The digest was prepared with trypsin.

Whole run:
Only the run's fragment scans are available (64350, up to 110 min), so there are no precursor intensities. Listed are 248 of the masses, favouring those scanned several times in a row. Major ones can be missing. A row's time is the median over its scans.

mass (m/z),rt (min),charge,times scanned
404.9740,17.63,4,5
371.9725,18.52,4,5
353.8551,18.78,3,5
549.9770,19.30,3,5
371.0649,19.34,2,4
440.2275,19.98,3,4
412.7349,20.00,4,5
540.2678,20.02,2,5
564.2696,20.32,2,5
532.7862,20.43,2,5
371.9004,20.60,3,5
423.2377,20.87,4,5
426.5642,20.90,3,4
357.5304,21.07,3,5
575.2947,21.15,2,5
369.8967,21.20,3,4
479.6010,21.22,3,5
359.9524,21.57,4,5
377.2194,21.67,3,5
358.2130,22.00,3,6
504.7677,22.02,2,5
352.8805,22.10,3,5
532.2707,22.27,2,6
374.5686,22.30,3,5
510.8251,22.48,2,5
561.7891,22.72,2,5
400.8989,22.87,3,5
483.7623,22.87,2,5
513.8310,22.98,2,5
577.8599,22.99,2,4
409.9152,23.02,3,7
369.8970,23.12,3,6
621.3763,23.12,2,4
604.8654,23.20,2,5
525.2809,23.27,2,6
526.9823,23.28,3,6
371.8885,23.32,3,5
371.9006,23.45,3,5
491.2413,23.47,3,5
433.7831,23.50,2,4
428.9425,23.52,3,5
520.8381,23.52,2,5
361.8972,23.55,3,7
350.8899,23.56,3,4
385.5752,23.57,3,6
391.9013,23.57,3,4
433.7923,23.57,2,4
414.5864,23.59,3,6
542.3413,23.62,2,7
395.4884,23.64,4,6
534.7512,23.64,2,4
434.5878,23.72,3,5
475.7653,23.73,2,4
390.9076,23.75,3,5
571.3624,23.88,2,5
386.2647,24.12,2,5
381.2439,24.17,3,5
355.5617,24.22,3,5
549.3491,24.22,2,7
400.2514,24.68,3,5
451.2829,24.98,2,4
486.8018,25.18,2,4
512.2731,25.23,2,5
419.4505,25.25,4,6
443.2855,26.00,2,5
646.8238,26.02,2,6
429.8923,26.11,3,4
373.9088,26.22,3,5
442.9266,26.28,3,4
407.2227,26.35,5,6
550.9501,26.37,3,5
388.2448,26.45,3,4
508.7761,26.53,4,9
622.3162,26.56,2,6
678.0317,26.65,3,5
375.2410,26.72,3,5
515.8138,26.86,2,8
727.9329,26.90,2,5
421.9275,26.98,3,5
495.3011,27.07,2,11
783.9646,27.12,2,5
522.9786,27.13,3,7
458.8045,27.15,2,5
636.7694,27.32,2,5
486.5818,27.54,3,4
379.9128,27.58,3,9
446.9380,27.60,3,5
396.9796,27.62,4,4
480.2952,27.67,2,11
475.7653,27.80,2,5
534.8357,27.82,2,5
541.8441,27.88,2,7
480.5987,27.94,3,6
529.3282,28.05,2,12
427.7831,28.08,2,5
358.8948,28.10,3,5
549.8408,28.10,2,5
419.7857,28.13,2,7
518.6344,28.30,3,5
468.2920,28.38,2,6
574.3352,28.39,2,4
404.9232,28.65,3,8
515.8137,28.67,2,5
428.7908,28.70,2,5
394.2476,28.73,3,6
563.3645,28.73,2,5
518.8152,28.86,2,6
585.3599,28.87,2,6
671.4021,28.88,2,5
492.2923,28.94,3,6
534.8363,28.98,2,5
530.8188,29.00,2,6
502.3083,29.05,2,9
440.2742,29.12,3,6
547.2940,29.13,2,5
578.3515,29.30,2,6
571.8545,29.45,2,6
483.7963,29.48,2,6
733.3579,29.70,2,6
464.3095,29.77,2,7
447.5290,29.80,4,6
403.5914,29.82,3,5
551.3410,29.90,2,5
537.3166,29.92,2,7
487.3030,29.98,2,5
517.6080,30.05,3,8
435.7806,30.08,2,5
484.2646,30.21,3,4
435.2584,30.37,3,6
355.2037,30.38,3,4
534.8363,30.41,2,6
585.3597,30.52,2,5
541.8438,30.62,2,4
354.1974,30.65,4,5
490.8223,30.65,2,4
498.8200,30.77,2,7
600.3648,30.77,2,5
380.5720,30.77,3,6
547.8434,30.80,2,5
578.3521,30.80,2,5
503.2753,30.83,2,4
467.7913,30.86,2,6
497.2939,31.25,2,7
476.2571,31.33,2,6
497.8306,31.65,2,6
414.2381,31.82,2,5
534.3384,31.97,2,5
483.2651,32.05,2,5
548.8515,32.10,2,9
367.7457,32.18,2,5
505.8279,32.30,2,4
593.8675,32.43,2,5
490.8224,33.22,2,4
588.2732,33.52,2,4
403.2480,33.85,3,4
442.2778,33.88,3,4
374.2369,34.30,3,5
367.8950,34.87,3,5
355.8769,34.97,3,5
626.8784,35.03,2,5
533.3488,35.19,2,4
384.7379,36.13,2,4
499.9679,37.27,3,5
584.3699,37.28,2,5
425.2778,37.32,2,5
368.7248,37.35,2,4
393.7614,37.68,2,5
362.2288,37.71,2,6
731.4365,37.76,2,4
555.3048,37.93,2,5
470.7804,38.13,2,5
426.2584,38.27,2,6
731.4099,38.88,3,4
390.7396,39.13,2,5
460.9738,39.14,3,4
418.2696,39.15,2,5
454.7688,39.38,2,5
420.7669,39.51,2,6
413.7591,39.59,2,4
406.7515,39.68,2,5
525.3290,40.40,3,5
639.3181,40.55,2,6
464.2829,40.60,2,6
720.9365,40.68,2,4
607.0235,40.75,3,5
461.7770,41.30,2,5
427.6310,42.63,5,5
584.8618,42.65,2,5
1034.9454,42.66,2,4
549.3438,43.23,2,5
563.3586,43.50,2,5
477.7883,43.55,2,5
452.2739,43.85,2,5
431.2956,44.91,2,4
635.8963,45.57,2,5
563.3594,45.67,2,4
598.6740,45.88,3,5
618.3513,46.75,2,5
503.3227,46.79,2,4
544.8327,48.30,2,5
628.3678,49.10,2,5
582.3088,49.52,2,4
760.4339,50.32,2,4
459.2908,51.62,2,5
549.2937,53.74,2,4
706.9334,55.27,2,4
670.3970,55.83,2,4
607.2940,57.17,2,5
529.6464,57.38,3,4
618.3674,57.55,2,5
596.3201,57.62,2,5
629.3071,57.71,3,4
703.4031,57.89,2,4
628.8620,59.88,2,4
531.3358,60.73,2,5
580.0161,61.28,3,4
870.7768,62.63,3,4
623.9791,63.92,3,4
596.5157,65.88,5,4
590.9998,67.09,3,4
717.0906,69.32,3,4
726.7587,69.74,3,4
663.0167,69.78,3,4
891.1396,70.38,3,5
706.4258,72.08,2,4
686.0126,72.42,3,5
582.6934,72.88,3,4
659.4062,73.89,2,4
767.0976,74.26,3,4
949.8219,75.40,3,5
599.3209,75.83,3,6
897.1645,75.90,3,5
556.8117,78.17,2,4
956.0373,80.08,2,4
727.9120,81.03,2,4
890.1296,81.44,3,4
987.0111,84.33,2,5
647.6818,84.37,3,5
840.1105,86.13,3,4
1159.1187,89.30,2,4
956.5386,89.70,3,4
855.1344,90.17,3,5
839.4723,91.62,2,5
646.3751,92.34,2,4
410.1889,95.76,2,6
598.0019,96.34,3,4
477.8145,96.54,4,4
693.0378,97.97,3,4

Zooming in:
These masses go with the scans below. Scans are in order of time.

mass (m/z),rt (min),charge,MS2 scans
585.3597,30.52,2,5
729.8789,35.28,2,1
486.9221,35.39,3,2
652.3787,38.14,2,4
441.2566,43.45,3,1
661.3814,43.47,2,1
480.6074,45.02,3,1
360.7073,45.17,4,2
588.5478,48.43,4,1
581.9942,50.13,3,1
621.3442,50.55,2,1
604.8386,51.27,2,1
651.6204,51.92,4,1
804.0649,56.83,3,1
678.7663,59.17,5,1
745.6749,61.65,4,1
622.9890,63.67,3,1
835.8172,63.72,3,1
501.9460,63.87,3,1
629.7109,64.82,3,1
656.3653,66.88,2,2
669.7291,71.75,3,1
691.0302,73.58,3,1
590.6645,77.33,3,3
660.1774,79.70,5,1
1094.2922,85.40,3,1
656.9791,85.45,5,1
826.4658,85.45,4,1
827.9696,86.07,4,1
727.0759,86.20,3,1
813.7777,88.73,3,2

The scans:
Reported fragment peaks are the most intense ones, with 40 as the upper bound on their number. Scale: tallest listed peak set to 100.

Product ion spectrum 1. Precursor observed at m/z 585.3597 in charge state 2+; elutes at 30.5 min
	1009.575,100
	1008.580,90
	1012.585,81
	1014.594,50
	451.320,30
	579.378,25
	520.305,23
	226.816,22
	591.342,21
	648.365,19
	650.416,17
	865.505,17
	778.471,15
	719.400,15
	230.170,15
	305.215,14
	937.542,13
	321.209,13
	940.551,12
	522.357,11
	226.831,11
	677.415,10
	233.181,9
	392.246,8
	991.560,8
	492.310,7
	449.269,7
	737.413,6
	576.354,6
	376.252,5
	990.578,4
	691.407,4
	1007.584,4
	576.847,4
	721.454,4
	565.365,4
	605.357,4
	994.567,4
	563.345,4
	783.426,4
Top candidate: (+304.21)-SGAAGAK(+304.21) (almost certain)
Peak labels: tag ion at 305.215; b1 at 392.246; b2 at 449.269; y1 at 451.320; a3 at 492.310; b3 at 520.305; y2 at 522.357; a4 at 563.345; p-18^2 at 576.354; p-17^2 at 576.847; y3 at 579.378; b4 at 591.342; b5 at 648.365; y4 at 650.416; a6 at 691.407; b6 at 719.400; y5 at 721.454; y6 at 778.471

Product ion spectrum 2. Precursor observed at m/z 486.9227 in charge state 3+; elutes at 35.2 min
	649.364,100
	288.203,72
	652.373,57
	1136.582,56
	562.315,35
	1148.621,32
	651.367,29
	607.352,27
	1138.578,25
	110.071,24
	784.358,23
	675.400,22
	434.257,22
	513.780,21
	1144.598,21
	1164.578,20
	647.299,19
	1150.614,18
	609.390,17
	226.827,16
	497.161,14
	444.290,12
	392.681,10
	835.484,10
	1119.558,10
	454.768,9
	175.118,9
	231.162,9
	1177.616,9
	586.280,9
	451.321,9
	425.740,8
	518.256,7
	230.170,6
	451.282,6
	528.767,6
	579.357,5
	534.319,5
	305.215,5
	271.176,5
Top candidate: (+304.21)-EQIHEDDIR (almost certain)
Peak labels: Imm-H at 110.071; y1 at 175.118; y2-17 at 271.176; y2 at 288.203; tag ion at 305.215; y6^2 at 392.681; b1 at 434.257; internal-HEDD at 497.161; y4 at 518.256; b6^2 at 528.767; a2 at 534.319; b2 at 562.315; b7^2 at 586.280; y5 at 647.299; b3 at 675.400; y6 at 784.358

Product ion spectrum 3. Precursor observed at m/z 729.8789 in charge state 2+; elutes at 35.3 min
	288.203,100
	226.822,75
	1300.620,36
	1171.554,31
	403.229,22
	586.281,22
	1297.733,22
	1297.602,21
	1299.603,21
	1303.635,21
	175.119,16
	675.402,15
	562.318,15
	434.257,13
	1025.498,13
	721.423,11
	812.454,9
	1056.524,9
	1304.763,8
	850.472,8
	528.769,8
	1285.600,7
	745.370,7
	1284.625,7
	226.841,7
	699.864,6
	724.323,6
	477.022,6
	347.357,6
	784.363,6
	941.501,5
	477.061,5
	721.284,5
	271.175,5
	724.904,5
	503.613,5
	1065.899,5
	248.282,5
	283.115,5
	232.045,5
Same neutral mass as scan 2, at another charge and at about the same time. Shared peaks include scan 2's b1, b2, b3, b6^2, b7^2, y1, y2 and y6.
Top candidate: (+304.21)-EQIHEDDIR (almost certain)
Peak labels: y1 at 175.119; y2-17 at 271.175; y2 at 288.203; y3 at 403.229; b1 at 434.257; b6^2 at 528.769; b2 at 562.318; b7^2 at 586.281; b3 at 675.402; y6 at 784.363; b4 at 812.454; b5 at 941.501; y8 at 1025.498; b6 at 1056.524; b7 at 1171.554; b8 at 1284.625

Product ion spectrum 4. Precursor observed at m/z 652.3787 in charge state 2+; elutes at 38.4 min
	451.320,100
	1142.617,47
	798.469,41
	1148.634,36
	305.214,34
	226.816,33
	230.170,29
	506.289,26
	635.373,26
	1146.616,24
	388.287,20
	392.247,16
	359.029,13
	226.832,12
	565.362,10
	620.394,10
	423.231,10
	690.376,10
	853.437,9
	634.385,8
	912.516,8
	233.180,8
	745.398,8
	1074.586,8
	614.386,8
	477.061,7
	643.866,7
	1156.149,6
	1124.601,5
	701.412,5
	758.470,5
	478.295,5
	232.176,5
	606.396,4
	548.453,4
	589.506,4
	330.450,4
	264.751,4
Top candidate: no reliable match

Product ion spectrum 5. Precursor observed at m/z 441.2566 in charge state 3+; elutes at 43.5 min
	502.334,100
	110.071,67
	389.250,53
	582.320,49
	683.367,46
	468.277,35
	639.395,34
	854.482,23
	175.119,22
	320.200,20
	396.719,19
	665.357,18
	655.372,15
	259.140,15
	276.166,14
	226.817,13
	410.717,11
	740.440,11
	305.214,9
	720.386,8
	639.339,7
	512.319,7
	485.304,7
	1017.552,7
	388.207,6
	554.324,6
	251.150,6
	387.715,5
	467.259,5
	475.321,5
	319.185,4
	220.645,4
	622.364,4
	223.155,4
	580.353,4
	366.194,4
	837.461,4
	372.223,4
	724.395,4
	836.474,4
Top candidate: (+304.21)-YNTHLITR (almost certain)
Peak labels: Imm-H at 110.071; y1 at 175.119; internal-HL-28 at 223.155; internal-HL at 251.150; y2-17 at 259.140; y2 at 276.166; tag ion at 305.214; y5^2 at 320.200; y3-17 at 372.223; y3 at 389.250; b4^2 at 410.717; b5^2 at 467.259; b1 at 468.277; y4-17 at 485.304; y4 at 502.334; a2 at 554.324; b2 at 582.320; y5-17 at 622.364; y5 at 639.395; a3 at 655.372; b3-18 at 665.357; b3 at 683.367; y6 at 740.440; y7-18 at 836.474; y7-17 at 837.461; y7 at 854.482

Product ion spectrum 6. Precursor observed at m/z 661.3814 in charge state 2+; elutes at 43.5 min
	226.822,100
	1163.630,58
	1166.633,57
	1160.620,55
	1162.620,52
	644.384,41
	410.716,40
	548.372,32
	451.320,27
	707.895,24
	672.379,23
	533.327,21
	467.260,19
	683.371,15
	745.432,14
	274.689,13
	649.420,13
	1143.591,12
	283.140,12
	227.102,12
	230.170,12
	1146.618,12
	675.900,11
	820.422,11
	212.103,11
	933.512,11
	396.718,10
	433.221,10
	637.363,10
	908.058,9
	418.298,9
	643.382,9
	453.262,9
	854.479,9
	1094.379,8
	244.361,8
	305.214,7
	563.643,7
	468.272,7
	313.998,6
The same neutral mass as scan 5, in a different charge state and at about the same time. Shared peaks include scan 5's b1, b3, b4^2, b5^2 and y7.
Top candidate: (+304.21)-YNTHLITR (highly likely)
Peak labels: tag ion at 305.214; b4^2 at 410.716; b5^2 at 467.260; b1 at 468.272; b3 at 683.371; b4 at 820.422; y7 at 854.479; b5 at 933.512

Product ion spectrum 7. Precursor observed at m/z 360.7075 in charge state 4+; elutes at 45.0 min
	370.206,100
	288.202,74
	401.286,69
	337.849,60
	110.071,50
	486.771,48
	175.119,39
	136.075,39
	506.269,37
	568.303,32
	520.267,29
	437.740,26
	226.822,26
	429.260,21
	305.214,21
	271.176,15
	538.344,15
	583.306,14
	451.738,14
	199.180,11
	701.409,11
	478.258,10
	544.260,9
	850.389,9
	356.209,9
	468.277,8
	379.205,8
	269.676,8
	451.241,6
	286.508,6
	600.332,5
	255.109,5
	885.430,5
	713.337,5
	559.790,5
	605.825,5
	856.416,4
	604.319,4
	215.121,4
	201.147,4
Top candidate: (+304.21)-YDRYHLIR (almost certain)
Peak labels: Imm-H at 110.071; Imm-Y at 136.075; y1 at 175.119; y3^2 at 201.147; y4^2 at 269.676; y2-17 at 271.176; y6^3 at 286.508; y2 at 288.202; tag ion at 305.214; b3^2 at 370.206; y3 at 401.286; y6^2 at 429.260; b4^2 at 451.738; b1 at 468.277; y7-17^2 at 478.258; y7^2 at 486.771; b5^2 at 520.267; y4 at 538.344; b2 at 583.306; y5 at 701.409

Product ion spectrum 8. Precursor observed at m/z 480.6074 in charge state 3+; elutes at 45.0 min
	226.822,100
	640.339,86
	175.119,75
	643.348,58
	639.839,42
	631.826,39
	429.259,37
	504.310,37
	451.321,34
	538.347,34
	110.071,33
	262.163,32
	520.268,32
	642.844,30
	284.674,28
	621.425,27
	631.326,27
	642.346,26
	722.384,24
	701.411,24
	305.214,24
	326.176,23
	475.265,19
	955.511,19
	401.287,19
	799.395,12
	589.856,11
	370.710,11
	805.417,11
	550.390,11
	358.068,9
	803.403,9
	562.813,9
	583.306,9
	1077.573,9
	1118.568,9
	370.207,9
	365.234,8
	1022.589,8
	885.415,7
The same neutral mass as scan 7, at another charge and at about the same time. Shared peaks include that scan's b2, b3^2, b5^2, y1, y3, y4, y5 and y6^2.
Top candidate: (+304.21)-YDRYHLIR (almost certain)
Peak labels: Imm-H at 110.071; y1 at 175.119; tag ion at 305.214; b3^2 at 370.207; y3 at 401.287; y6^2 at 429.259; b5^2 at 520.268; y4 at 538.347; b2 at 583.306; y5 at 701.411; b3-17 at 722.384; y7-17 at 955.511

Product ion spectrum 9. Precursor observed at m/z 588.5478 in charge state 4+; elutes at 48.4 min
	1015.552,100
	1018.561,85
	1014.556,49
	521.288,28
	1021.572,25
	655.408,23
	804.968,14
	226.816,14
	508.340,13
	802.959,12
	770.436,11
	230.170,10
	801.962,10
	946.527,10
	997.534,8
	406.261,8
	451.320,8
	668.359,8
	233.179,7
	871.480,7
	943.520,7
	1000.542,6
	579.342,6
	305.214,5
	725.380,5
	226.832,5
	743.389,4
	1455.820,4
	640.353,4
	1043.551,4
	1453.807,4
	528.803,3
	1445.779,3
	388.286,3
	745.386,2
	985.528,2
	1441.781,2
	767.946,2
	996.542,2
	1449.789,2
Top candidate: no confident match

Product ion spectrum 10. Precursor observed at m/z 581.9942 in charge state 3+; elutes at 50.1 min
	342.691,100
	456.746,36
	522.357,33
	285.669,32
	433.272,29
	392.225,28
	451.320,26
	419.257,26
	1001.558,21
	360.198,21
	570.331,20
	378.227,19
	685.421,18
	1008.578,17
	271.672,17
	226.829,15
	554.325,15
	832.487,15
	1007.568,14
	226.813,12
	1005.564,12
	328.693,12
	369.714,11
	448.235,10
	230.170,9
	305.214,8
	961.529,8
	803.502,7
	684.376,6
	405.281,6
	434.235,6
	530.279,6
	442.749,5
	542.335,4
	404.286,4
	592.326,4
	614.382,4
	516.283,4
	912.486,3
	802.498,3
Top candidate: (+304.21)-QHNVEFYAK(+304.21) (almost certain)
Peak labels: b2^2 at 285.669; tag ion at 305.214; b3^2 at 342.691; b4^2 at 392.225; a1 at 405.281; b1 at 433.272; b5-17^2 at 448.235; y1 at 451.320; b5^2 at 456.746; y2 at 522.357; b6^2 at 530.279; a2 at 542.335; b2 at 570.331; b3 at 684.376; y3 at 685.421; y4 at 832.487; b5 at 912.486; y5 at 961.529

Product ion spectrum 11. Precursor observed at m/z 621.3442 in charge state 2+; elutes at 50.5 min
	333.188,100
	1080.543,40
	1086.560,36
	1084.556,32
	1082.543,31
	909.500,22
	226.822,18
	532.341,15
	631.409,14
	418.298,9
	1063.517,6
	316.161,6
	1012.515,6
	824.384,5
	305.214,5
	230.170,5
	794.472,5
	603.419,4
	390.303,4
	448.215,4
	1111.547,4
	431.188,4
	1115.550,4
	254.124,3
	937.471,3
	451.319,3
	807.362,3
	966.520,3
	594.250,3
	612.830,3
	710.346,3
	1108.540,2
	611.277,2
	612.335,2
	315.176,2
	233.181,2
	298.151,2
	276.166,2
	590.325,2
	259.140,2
Top candidate: (+304.21)-LNVYDGTR (almost certain)
Peak labels: y2-17 at 259.140; y2 at 276.166; tag ion at 305.214; y3-18 at 315.176; y3-17 at 316.161; y3 at 333.188; a1 at 390.303; b1 at 418.298; y4-17 at 431.188; y4 at 448.215; b2 at 532.341; y5-17 at 594.250; a3 at 603.419; y5 at 611.277; p-18^2 at 612.335; p-17^2 at 612.830; b3 at 631.409; y6 at 710.346; b4 at 794.472; y7-17 at 807.362; y7 at 824.384; b5 at 909.500; b6 at 966.520

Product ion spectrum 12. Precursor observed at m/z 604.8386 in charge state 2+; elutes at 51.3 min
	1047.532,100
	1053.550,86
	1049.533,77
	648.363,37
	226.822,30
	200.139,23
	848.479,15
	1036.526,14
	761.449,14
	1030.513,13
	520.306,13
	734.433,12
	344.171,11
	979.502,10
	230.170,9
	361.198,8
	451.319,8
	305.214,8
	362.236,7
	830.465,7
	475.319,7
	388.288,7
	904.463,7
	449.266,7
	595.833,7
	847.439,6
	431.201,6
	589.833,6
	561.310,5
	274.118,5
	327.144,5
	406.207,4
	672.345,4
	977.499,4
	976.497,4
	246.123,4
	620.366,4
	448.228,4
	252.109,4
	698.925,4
Top candidate: (+304.21)-GSAQLSWR (almost certain)
Peak labels: tag ion at 305.214; y2-17 at 344.171; y2 at 361.198; b1 at 362.236; y3-17 at 431.201; y3 at 448.228; b2 at 449.266; b3 at 520.306; y4 at 561.310; p-18^2 at 595.833; a4 at 620.366; b4 at 648.363; y5-17 at 672.345; b5 at 761.449; b6-18 at 830.465; y7 at 847.439; b6 at 848.479

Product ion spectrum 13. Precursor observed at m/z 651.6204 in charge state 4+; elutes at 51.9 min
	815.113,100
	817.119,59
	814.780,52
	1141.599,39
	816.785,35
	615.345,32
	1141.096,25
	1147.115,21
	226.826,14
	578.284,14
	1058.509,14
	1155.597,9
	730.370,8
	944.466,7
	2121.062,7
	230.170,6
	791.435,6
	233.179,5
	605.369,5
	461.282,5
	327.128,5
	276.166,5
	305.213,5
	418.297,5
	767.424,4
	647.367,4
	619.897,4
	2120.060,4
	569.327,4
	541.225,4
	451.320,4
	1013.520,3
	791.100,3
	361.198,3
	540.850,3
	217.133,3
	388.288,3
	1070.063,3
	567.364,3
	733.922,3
Top candidate: (+304.21)-LTK(+304.21)EEQESEQK(+304.21)WR (highly likely)
Peak labels: tag ion at 305.213; y2 at 361.198; b1 at 418.297; y4^2 at 461.282; b4^2 at 540.850; y6^2 at 569.327; b5^2 at 605.369; p-17^4 at 647.367; b7^2 at 733.922

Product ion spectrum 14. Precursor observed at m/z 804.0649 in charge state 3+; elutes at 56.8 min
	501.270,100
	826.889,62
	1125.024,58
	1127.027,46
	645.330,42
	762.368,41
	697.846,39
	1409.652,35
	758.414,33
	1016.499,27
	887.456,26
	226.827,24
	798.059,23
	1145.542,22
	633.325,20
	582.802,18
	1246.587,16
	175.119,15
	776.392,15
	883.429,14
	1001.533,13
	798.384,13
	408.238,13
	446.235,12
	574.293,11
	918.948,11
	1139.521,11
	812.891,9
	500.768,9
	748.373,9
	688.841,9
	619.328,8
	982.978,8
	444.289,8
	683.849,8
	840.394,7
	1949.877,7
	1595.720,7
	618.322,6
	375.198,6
Top candidate: (+304.21)-RPGAEADYTEEEIAQAAER (almost certain)
Peak labels: y1 at 175.119; y3 at 375.198; b5^2 at 408.238; y4 at 446.235; b7^2 at 501.270; y5 at 574.293; b8^2 at 582.802; b9^2 at 633.325; y6 at 645.330; b10-18^2 at 688.841; b10^2 at 697.846; y7 at 758.414; b11^2 at 762.368; p-18^3 at 798.059; p-17^3 at 798.384; b12^2 at 826.889; b13^2 at 883.429; y8 at 887.456; b14^2 at 918.948; b15^2 at 982.978; b7 at 1001.533; y9 at 1016.499; y10 at 1145.542; y11 at 1246.587; y12 at 1409.652; y14 at 1595.720; y18 at 1949.877

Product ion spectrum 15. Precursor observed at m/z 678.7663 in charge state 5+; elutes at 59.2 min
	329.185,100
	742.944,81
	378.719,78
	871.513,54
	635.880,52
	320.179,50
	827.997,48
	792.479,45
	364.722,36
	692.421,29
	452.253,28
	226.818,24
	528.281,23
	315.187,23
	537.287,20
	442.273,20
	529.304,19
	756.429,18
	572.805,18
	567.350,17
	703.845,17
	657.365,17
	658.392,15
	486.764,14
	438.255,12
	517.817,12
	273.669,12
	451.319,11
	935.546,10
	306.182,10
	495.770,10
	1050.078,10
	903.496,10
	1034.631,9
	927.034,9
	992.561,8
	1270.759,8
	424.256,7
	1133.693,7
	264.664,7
Top candidate: (+304.21)-HSQVFSTAEDNQSAVTIHVLQGERK(+304.21) (almost certain)
Peak labels: b3-18^2 at 320.179; b3^2 at 329.185; b4^2 at 378.719; y8^3 at 424.256; b1 at 442.273; y1 at 451.319; b5^2 at 452.253; b6-18^2 at 486.764; b6^2 at 495.770; y6^2 at 517.817; b2 at 529.304; b7-18^2 at 537.287; y7^2 at 567.350; b8-18^2 at 572.805; y8^2 at 635.880; b3 at 657.365; y9^2 at 692.421; b10^2 at 703.845; y10^2 at 742.944; b4 at 756.429; y11^2 at 792.479; y12^2 at 827.997; y13^2 at 871.513; b5 at 903.496; y14-17^2 at 927.034; y14^2 at 935.546; y15^2 at 992.561; y6 at 1034.631; y16^2 at 1050.078; y7 at 1133.693; y8 at 1270.759

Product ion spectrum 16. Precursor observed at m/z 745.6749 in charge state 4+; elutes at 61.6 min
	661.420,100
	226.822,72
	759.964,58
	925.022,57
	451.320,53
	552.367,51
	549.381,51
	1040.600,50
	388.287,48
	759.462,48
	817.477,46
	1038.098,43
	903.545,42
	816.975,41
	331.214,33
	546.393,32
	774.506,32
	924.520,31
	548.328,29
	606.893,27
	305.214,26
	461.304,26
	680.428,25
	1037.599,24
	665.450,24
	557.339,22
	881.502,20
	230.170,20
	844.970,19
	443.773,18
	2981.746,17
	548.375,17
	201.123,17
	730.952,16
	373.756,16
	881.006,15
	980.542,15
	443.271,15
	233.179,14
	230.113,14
Top candidate: LK(+304.21)DLETQSQDGTFDK(+304.21)LTK(+304.21) (almost certain)
Peak labels: internal-TQ at 230.113; tag ion at 305.214; b3^2 at 331.214; b5-18^2 at 443.271; y1 at 451.320; b2 at 546.393; y4^2 at 549.381; y2 at 552.367; y5^2 at 606.893; b3 at 661.420; y3 at 665.450; y6^2 at 680.428; y7^2 at 730.952; y8^2 at 759.462; y8^2 isotope at 759.964; b4 at 774.506; y9^2 at 816.975; y9^2 isotope at 817.477; y10^2 at 881.006; y10^2 isotope at 881.502; b5 at 903.545; y11^2 at 924.520; y11^2 isotope at 925.022

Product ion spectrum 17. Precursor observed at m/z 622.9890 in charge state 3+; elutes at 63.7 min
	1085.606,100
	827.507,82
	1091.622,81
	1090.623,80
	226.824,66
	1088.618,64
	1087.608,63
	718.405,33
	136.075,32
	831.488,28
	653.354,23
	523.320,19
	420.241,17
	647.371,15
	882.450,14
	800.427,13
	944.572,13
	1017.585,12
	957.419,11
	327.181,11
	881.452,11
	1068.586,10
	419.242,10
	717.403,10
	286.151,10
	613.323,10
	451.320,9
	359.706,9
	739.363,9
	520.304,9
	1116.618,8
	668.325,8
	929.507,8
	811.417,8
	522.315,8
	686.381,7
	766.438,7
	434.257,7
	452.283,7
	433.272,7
Top candidate: (+304.21)-EM(+15.99)SAQAYLPHMLR (highly likely)
Peak labels: Imm-Y at 136.075; y5^2 at 327.181; y3 at 419.242; b1 at 434.257; y5 at 653.354; b3 at 668.325; b4 at 739.363; y6 at 766.438; y7 at 929.507
Probable second peptide in the scan: (+304.21)-DVQALLQR [z=2] - b3 at 647.371; b4 at 718.405; y7 at 827.507; b5 at 831.488; b6 at 944.572

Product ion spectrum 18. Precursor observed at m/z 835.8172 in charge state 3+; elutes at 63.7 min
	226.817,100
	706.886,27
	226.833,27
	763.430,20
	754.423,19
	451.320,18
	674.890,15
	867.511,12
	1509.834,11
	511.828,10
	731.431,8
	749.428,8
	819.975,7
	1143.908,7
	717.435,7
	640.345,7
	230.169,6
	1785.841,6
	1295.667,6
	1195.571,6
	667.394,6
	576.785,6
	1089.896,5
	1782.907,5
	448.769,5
Top candidate: (+304.21)-K(+304.21)VADNM(+15.99)ELILSTDK(+304.21) (almost certain)
Peak labels: y1 at 451.320; b4^2 at 511.828; y3 at 667.394; b7^2 at 706.886; y4 at 754.423; b8^2 at 763.430; b9^2 at 819.975; y5 at 867.511

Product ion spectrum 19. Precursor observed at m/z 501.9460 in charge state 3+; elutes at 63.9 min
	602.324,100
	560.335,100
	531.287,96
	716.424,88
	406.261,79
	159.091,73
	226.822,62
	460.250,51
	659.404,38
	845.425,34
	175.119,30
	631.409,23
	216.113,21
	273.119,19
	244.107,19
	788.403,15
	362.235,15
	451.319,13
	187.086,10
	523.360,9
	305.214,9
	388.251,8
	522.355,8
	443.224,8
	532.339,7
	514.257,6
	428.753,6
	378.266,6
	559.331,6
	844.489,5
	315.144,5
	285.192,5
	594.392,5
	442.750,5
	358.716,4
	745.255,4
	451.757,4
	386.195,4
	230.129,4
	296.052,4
Top candidate: (+304.21)-TPGVGWAAGIDR (almost certain)
Peak labels: Imm-W at 159.091; y1 at 175.119; internal-GW-28 at 216.113; internal-GW at 244.107; y2-17 at 273.119; tag ion at 305.214; internal-GWA at 315.144; a1 at 378.266; y7-17^2 at 386.195; b1 at 406.261; y4-17 at 443.224; y4 at 460.250; y5-17 at 514.257; y5 at 531.287; a3 at 532.339; b3 at 560.335; y6 at 602.324; a4 at 631.409; b4 at 659.404; b5 at 716.424; y7 at 788.403; y8 at 845.425

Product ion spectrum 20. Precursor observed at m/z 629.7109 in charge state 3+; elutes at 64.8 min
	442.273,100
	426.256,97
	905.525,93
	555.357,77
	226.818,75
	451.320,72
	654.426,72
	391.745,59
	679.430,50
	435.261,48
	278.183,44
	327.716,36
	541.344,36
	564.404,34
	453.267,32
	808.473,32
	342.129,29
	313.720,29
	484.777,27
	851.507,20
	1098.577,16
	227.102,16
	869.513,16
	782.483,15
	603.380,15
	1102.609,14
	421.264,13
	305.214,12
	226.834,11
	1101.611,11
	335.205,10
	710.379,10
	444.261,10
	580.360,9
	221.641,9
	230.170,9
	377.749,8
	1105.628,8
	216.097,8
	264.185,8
Top candidate: (+304.21)-HLVQSLPEDLK(+304.21) (almost certain)
Peak labels: internal-QS at 216.097; b1^2 at 221.641; internal-PE at 227.102; b2^2 at 278.183; tag ion at 305.214; b3^2 at 327.716; internal-PED at 342.129; b4^2 at 391.745; b5-18^2 at 426.256; b5^2 at 435.261; b1 at 442.273; y5-18^2 at 444.261; y1 at 451.320; y5^2 at 453.267; b2 at 555.357; y2 at 564.404; b3 at 654.426; y3 at 679.430; b4 at 782.483; y4 at 808.473; b5-18 at 851.507; b5 at 869.513; y5 at 905.525

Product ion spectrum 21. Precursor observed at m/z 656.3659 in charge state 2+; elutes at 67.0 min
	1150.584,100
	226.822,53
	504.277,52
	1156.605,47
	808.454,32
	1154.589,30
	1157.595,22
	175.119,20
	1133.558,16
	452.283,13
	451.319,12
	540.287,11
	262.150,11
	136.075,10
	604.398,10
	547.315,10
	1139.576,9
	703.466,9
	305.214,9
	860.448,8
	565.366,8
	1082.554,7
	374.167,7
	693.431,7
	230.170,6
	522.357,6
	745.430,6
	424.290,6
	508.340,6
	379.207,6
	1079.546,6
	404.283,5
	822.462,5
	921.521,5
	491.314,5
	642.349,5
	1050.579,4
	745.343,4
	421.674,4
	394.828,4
Top candidate: (+304.21)-FIQDLSER (almost certain)
Peak labels: y1 at 175.119; tag ion at 305.214; y3-17 at 374.167; a1 at 424.290; b1 at 452.283; y4 at 504.277; b2 at 565.366; b3 at 693.431; b4 at 808.454; y7 at 860.448

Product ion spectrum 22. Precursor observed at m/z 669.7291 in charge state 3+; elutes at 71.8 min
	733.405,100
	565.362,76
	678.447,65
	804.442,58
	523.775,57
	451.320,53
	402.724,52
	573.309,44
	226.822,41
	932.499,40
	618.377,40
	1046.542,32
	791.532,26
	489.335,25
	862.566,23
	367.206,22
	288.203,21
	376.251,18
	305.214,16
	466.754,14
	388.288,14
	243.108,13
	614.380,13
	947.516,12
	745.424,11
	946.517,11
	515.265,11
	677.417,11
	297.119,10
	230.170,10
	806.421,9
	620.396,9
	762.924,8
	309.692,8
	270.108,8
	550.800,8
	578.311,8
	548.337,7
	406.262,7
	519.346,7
Top candidate: (+304.21)-ALEDAQNVAILNK(+304.21) (almost certain)
Peak labels: internal-QN at 243.108; tag ion at 305.214; b1 at 376.251; y1 at 451.320; b2 at 489.335; y2-17 at 548.337; y2 at 565.362; b3 at 618.377; y3 at 678.447; b4 at 733.405; y4 at 791.532; b5 at 804.442; y5 at 862.566; b6 at 932.499; b7 at 1046.542

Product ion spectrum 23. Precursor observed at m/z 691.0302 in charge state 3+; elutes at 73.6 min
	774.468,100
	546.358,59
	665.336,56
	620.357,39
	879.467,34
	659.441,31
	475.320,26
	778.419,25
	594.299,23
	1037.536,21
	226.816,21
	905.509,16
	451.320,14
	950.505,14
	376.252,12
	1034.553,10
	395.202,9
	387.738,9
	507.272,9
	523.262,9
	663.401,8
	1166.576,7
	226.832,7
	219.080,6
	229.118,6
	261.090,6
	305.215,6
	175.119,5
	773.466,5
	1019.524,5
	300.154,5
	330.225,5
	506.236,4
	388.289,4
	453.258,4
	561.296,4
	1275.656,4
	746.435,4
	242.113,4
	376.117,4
Top candidate: (+304.21)-AVAIDMESATIAAQGYR (almost certain)
Peak labels: y1 at 175.119; internal-ID at 229.118; internal-ME at 261.090; internal-AID at 300.154; tag ion at 305.215; internal-DME at 376.117; b1 at 376.252; y3 at 395.202; b2 at 475.320; y4-17 at 506.236; y4 at 523.262; b3 at 546.358; y5 at 594.299; b4 at 659.441; y6 at 665.336; b5 at 774.468; y7 at 778.419; y8 at 879.467; b6 at 905.509; y9 at 950.505; y10-18 at 1019.524; b7 at 1034.553; y10 at 1037.536; y11 at 1166.576; b10-18 at 1275.656

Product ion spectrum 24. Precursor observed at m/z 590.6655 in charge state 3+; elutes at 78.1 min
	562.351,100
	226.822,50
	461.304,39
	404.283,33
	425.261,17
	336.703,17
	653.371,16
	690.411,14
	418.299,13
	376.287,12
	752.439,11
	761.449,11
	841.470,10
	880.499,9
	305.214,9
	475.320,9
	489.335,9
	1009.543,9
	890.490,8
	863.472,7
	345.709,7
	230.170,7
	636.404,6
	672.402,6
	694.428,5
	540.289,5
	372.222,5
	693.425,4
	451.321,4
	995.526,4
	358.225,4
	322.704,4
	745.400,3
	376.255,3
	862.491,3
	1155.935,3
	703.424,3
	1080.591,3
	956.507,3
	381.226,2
Top candidate: (+304.21)-LGNTAEQVIDHLR (almost certain)
Peak labels: tag ion at 305.214; b1 at 418.299; y3 at 425.261; b2 at 475.320; y4 at 540.289; y5 at 653.371; b4-18 at 672.402; b4 at 690.411; y6 at 752.439; b5 at 761.449; y7-18 at 862.491; y7-17 at 863.472; y7 at 880.499; b6 at 890.490; y8 at 1009.543

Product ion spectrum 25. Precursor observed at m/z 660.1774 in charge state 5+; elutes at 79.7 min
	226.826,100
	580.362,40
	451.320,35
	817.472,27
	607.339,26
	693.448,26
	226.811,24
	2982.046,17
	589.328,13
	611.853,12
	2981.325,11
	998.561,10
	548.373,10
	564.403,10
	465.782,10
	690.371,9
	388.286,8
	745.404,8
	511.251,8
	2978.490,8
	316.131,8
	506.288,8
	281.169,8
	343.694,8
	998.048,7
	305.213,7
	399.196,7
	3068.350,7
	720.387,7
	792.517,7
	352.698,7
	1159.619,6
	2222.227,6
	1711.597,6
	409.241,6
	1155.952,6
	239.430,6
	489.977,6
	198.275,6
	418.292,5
Top candidate: (+304.21)-SNTPILVDGK(+304.21)DVM(+15.99)PEVNAVLEK(+304.21) (about even); (+304.21)-SNTPIIVDGK(+304.21)DVM(+15.99)PEVNAVLEK(+304.21) (about even)
Peak labels for the first candidate: tag ion at 305.213; y1 at 451.320; b2 at 506.288; internal-PEVNA at 511.251; y2 at 580.362; b3-18 at 589.328; b3 at 607.339; y3 at 693.448; internal-DGK(+304.21)D at 720.387; y4 at 792.517; b5 at 817.472; b13^2 at 998.048

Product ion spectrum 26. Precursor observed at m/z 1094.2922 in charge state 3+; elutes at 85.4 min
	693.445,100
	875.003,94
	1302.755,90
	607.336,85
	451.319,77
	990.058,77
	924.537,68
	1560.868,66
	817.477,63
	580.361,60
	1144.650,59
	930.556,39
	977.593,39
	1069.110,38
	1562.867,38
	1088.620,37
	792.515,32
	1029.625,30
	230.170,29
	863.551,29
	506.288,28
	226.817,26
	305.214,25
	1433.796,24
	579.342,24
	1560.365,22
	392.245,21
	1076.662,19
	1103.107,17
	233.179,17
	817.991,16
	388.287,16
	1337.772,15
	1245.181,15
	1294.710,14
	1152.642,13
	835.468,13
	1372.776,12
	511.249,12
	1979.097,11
Top candidate: (+304.21)-SNTPILVDGK(+304.21)DVMPEVNAVLEK(+304.21) (about even); (+304.21)-SNTPIIVDGK(+304.21)DVMPEVNAVLEK(+304.21) (about even)
Peak labels for the first candidate: tag ion at 305.214; b1 at 392.245; y1 at 451.319; b2 at 506.288; internal-PEVNA at 511.249; a3 at 579.342; y2 at 580.361; b3 at 607.336; y3 at 693.445; y4 at 792.515; b5 at 817.477; y5 at 863.551; b11^2 at 875.003; b12^2 at 924.537; b6 at 930.556; y6 at 977.593; b13^2 at 990.058; b7 at 1029.625; y14^2 at 1069.110; y7 at 1076.662; p-17^3 at 1088.620; b15^2 at 1103.107; b8 at 1144.650; b16^2 at 1152.642; b18^2 at 1245.181; b19^2 at 1294.710; y9 at 1302.755; y19^2 at 1337.772; y10 at 1433.796; b13 at 1979.097

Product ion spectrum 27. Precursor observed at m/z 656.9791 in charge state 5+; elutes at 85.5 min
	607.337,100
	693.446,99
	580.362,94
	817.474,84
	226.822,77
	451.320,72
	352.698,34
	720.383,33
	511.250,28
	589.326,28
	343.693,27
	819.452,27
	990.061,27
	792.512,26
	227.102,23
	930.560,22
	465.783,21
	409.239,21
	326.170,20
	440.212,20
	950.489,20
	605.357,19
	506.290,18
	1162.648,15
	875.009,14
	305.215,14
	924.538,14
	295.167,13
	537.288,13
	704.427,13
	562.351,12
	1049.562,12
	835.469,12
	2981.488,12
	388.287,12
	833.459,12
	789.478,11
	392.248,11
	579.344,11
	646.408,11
Top candidate: (+304.21)-SNTPILVDGK(+304.21)DVMPEVNAVLEK(+304.21) (about even); (+304.21)-SNTPIIVDGK(+304.21)DVMPEVNAVLEK(+304.21) (about even)
Peak labels for the first candidate: internal-PE at 227.102; tag ion at 305.215; internal-PEV at 326.170; b1 at 392.248; internal-PEVN at 440.212; y1 at 451.320; b2 at 506.290; internal-PEVNA at 511.250; y2-18 at 562.351; a3 at 579.344; y2 at 580.362; b3-18 at 589.326; internal-DGK(+304.21) at 605.357; b3 at 607.337; y3 at 693.446; internal-VDGK(+304.21) at 704.427; internal-DGK(+304.21)D at 720.383; a5 at 789.478; y4 at 792.512; b5 at 817.474; b11^2 at 875.009; b12^2 at 924.538; b6 at 930.560; b13^2 at 990.061

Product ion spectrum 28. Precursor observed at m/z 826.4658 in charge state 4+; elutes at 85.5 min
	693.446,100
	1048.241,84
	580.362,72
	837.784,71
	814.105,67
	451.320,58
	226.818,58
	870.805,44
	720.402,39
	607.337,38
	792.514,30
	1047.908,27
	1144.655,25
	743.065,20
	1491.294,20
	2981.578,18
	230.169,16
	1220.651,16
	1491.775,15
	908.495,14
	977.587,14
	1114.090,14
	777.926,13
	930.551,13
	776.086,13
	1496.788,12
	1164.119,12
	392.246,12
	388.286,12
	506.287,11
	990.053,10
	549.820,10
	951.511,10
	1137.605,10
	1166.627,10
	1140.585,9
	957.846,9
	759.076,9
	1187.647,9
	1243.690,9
Top candidate: (+304.21)-SNTPILVDGK(+304.21)DVMPEVNAVLEK(+304.21) with a sodium ion in place of a proton (+21.982 Da) (unlocalised) (more likely than not); (+304.21)-SNTPIIVDGK(+304.21)DVMPEVNAVLEK(+304.21) + a sodium ion in place of a proton (+21.982 Da) (site open) (less likely)
Peak labels for the first candidate: b1 at 392.246; y1 at 451.320; b2 at 506.287; y2 at 580.362; b3 at 607.337; y3 at 693.446; y14^3 at 720.402; y11^2 at 777.926; y4 at 792.514; b6 at 930.551; y6 at 977.587; b13^2 at 990.053; b15^2 at 1114.090; y15^2 at 1137.605; b8 at 1144.655; b17^2 at 1220.651; y17^2 at 1243.690

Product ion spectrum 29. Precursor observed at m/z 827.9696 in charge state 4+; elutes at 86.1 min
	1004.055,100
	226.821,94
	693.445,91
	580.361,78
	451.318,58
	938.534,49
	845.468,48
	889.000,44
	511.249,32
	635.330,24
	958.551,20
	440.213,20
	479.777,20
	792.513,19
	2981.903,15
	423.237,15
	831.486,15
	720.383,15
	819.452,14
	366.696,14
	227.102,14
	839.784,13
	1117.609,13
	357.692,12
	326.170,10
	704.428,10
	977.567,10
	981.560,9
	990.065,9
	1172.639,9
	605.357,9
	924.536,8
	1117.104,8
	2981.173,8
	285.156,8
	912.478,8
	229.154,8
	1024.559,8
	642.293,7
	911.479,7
Top candidate: (+304.21)-S(+27.99)NTPILVDGK(+304.21)DVMPEVNAVLEK(+304.21) (about even); (+304.21)-SNT(+27.99)PILVDGK(+304.21)DVMPEVNAVLEK(+304.21) (less likely); (+304.21)-S(+27.99)NTPIIVDGK(+304.21)DVMPEVNAVLEK(+304.21) (less likely)
Peak labels for the first candidate: internal-PE at 227.102; internal-VNA at 285.156; internal-PEV at 326.170; internal-PEVN at 440.213; y1 at 451.318; internal-PEVNA at 511.249; y2 at 580.361; internal-DGK(+304.21) at 605.357; b3 at 635.330; y3 at 693.445; internal-VDGK(+304.21) at 704.428; internal-DGK(+304.21)D at 720.383; y4 at 792.513; b10^2 at 831.486; b5 at 845.468; b11^2 at 889.000; b12^2 at 938.534; b6 at 958.551; b13^2 at 1004.055; b15^2 at 1117.104; y15-18^2 at 1117.609; b8 at 1172.639

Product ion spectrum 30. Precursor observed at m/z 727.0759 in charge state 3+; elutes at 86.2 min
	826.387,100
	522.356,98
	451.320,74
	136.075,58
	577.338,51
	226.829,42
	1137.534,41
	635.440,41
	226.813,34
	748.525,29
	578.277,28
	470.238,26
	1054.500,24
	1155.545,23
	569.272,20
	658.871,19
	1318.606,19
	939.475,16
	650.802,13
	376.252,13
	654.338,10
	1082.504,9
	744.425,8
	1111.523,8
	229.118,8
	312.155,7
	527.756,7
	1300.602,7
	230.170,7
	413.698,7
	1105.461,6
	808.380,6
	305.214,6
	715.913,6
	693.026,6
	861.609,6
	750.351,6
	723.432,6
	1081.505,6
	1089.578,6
Top candidate: (+304.21)-AYDGDIDTYILLAK(+304.21) (almost certain)
Peak labels: Imm-Y at 136.075; internal-DI at 229.118; tag ion at 305.214; b1 at 376.252; y1 at 451.320; y2 at 522.356; y3 at 635.440; b3 at 654.338; y4 at 748.525; b5-18 at 808.380; b5 at 826.387; y5 at 861.609; b6 at 939.475; b7 at 1054.500; b8-18 at 1137.534; b8 at 1155.545; b9-18 at 1300.602; b9 at 1318.606

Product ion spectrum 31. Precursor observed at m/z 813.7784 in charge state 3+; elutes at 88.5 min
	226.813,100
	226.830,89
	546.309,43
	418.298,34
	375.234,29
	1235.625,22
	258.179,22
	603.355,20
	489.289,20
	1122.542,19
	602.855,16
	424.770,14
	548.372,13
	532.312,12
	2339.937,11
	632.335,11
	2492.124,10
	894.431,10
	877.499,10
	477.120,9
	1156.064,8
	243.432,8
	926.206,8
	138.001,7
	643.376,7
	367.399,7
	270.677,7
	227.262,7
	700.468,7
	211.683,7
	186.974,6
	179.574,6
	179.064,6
Top candidate: (+304.21)-IPPHVENIILDFDSLEQR (almost certain)
Peak labels: b4^2 at 375.234; b1 at 418.298; b5^2 at 424.770; b6^2 at 489.289; b7^2 at 546.309; b8^2 at 602.855; b8^2 isotope at 603.355; y5 at 632.335; y7 at 894.431; y9 at 1122.542; y10 at 1235.625

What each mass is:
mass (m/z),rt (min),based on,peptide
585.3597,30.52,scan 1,(+304.21)-SGAAGAK(+304.21)
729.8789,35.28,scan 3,(+304.21)-EQIHEDDIR
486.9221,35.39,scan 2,(+304.21)-EQIHEDDIR
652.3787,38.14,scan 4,no label
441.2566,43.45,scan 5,(+304.21)-YNTHLITR
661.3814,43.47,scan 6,(+304.21)-YNTHLITR
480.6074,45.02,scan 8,(+304.21)-YDRYHLIR
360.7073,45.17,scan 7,(+304.21)-YDRYHLIR
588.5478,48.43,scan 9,no label
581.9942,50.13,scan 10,(+304.21)-QHNVEFYAK(+304.21)
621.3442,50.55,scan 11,(+304.21)-LNVYDGTR
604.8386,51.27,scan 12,(+304.21)-GSAQLSWR
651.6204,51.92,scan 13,(+304.21)-LTK(+304.21)EEQESEQK(+304.21)WR
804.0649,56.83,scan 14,(+304.21)-RPGAEADYTEEEIAQAAER
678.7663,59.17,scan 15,(+304.21)-HSQVFSTAEDNQSAVTIHVLQGERK(+304.21)
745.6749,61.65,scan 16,LK(+304.21)DLETQSQDGTFDK(+304.21)LTK(+304.21)
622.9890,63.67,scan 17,(+304.21)-EM(+15.99)SAQAYLPHMLR
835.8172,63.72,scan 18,(+304.21)-K(+304.21)VADNM(+15.99)ELILSTDK(+304.21)
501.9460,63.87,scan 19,(+304.21)-TPGVGWAAGIDR
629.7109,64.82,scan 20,(+304.21)-HLVQSLPEDLK(+304.21)
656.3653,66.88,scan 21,(+304.21)-FIQDLSER
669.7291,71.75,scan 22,(+304.21)-ALEDAQNVAILNK(+304.21)
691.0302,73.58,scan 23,(+304.21)-AVAIDMESATIAAQGYR
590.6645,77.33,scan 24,(+304.21)-LGNTAEQVIDHLR
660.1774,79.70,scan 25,(+304.21)-SNTPILVDGK(+304.21)DVM(+15.99)PEVNAVLEK(+304.21) (I or L uncertain)
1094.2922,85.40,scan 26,(+304.21)-SNTPILVDGK(+304.21)DVMPEVNAVLEK(+304.21) (I or L uncertain)
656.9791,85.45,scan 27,(+304.21)-SNTPILVDGK(+304.21)DVMPEVNAVLEK(+304.21) (I or L uncertain)
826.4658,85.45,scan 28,(+304.21)-SNTPILVDGK(+304.21)DVMPEVNAVLEK(+304.21) with a sodium ion in place of a proton (+21.982 Da) (unlocalised) (I or L uncertain)
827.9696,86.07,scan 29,(+304.21)-S(+27.99)NTPILVDGK(+304.21)DVMPEVNAVLEK(+304.21) (site uncertain)
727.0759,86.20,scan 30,(+304.21)-AYDGDIDTYILLAK(+304.21)
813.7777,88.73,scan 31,(+304.21)-IPPHVENIILDFDSLEQR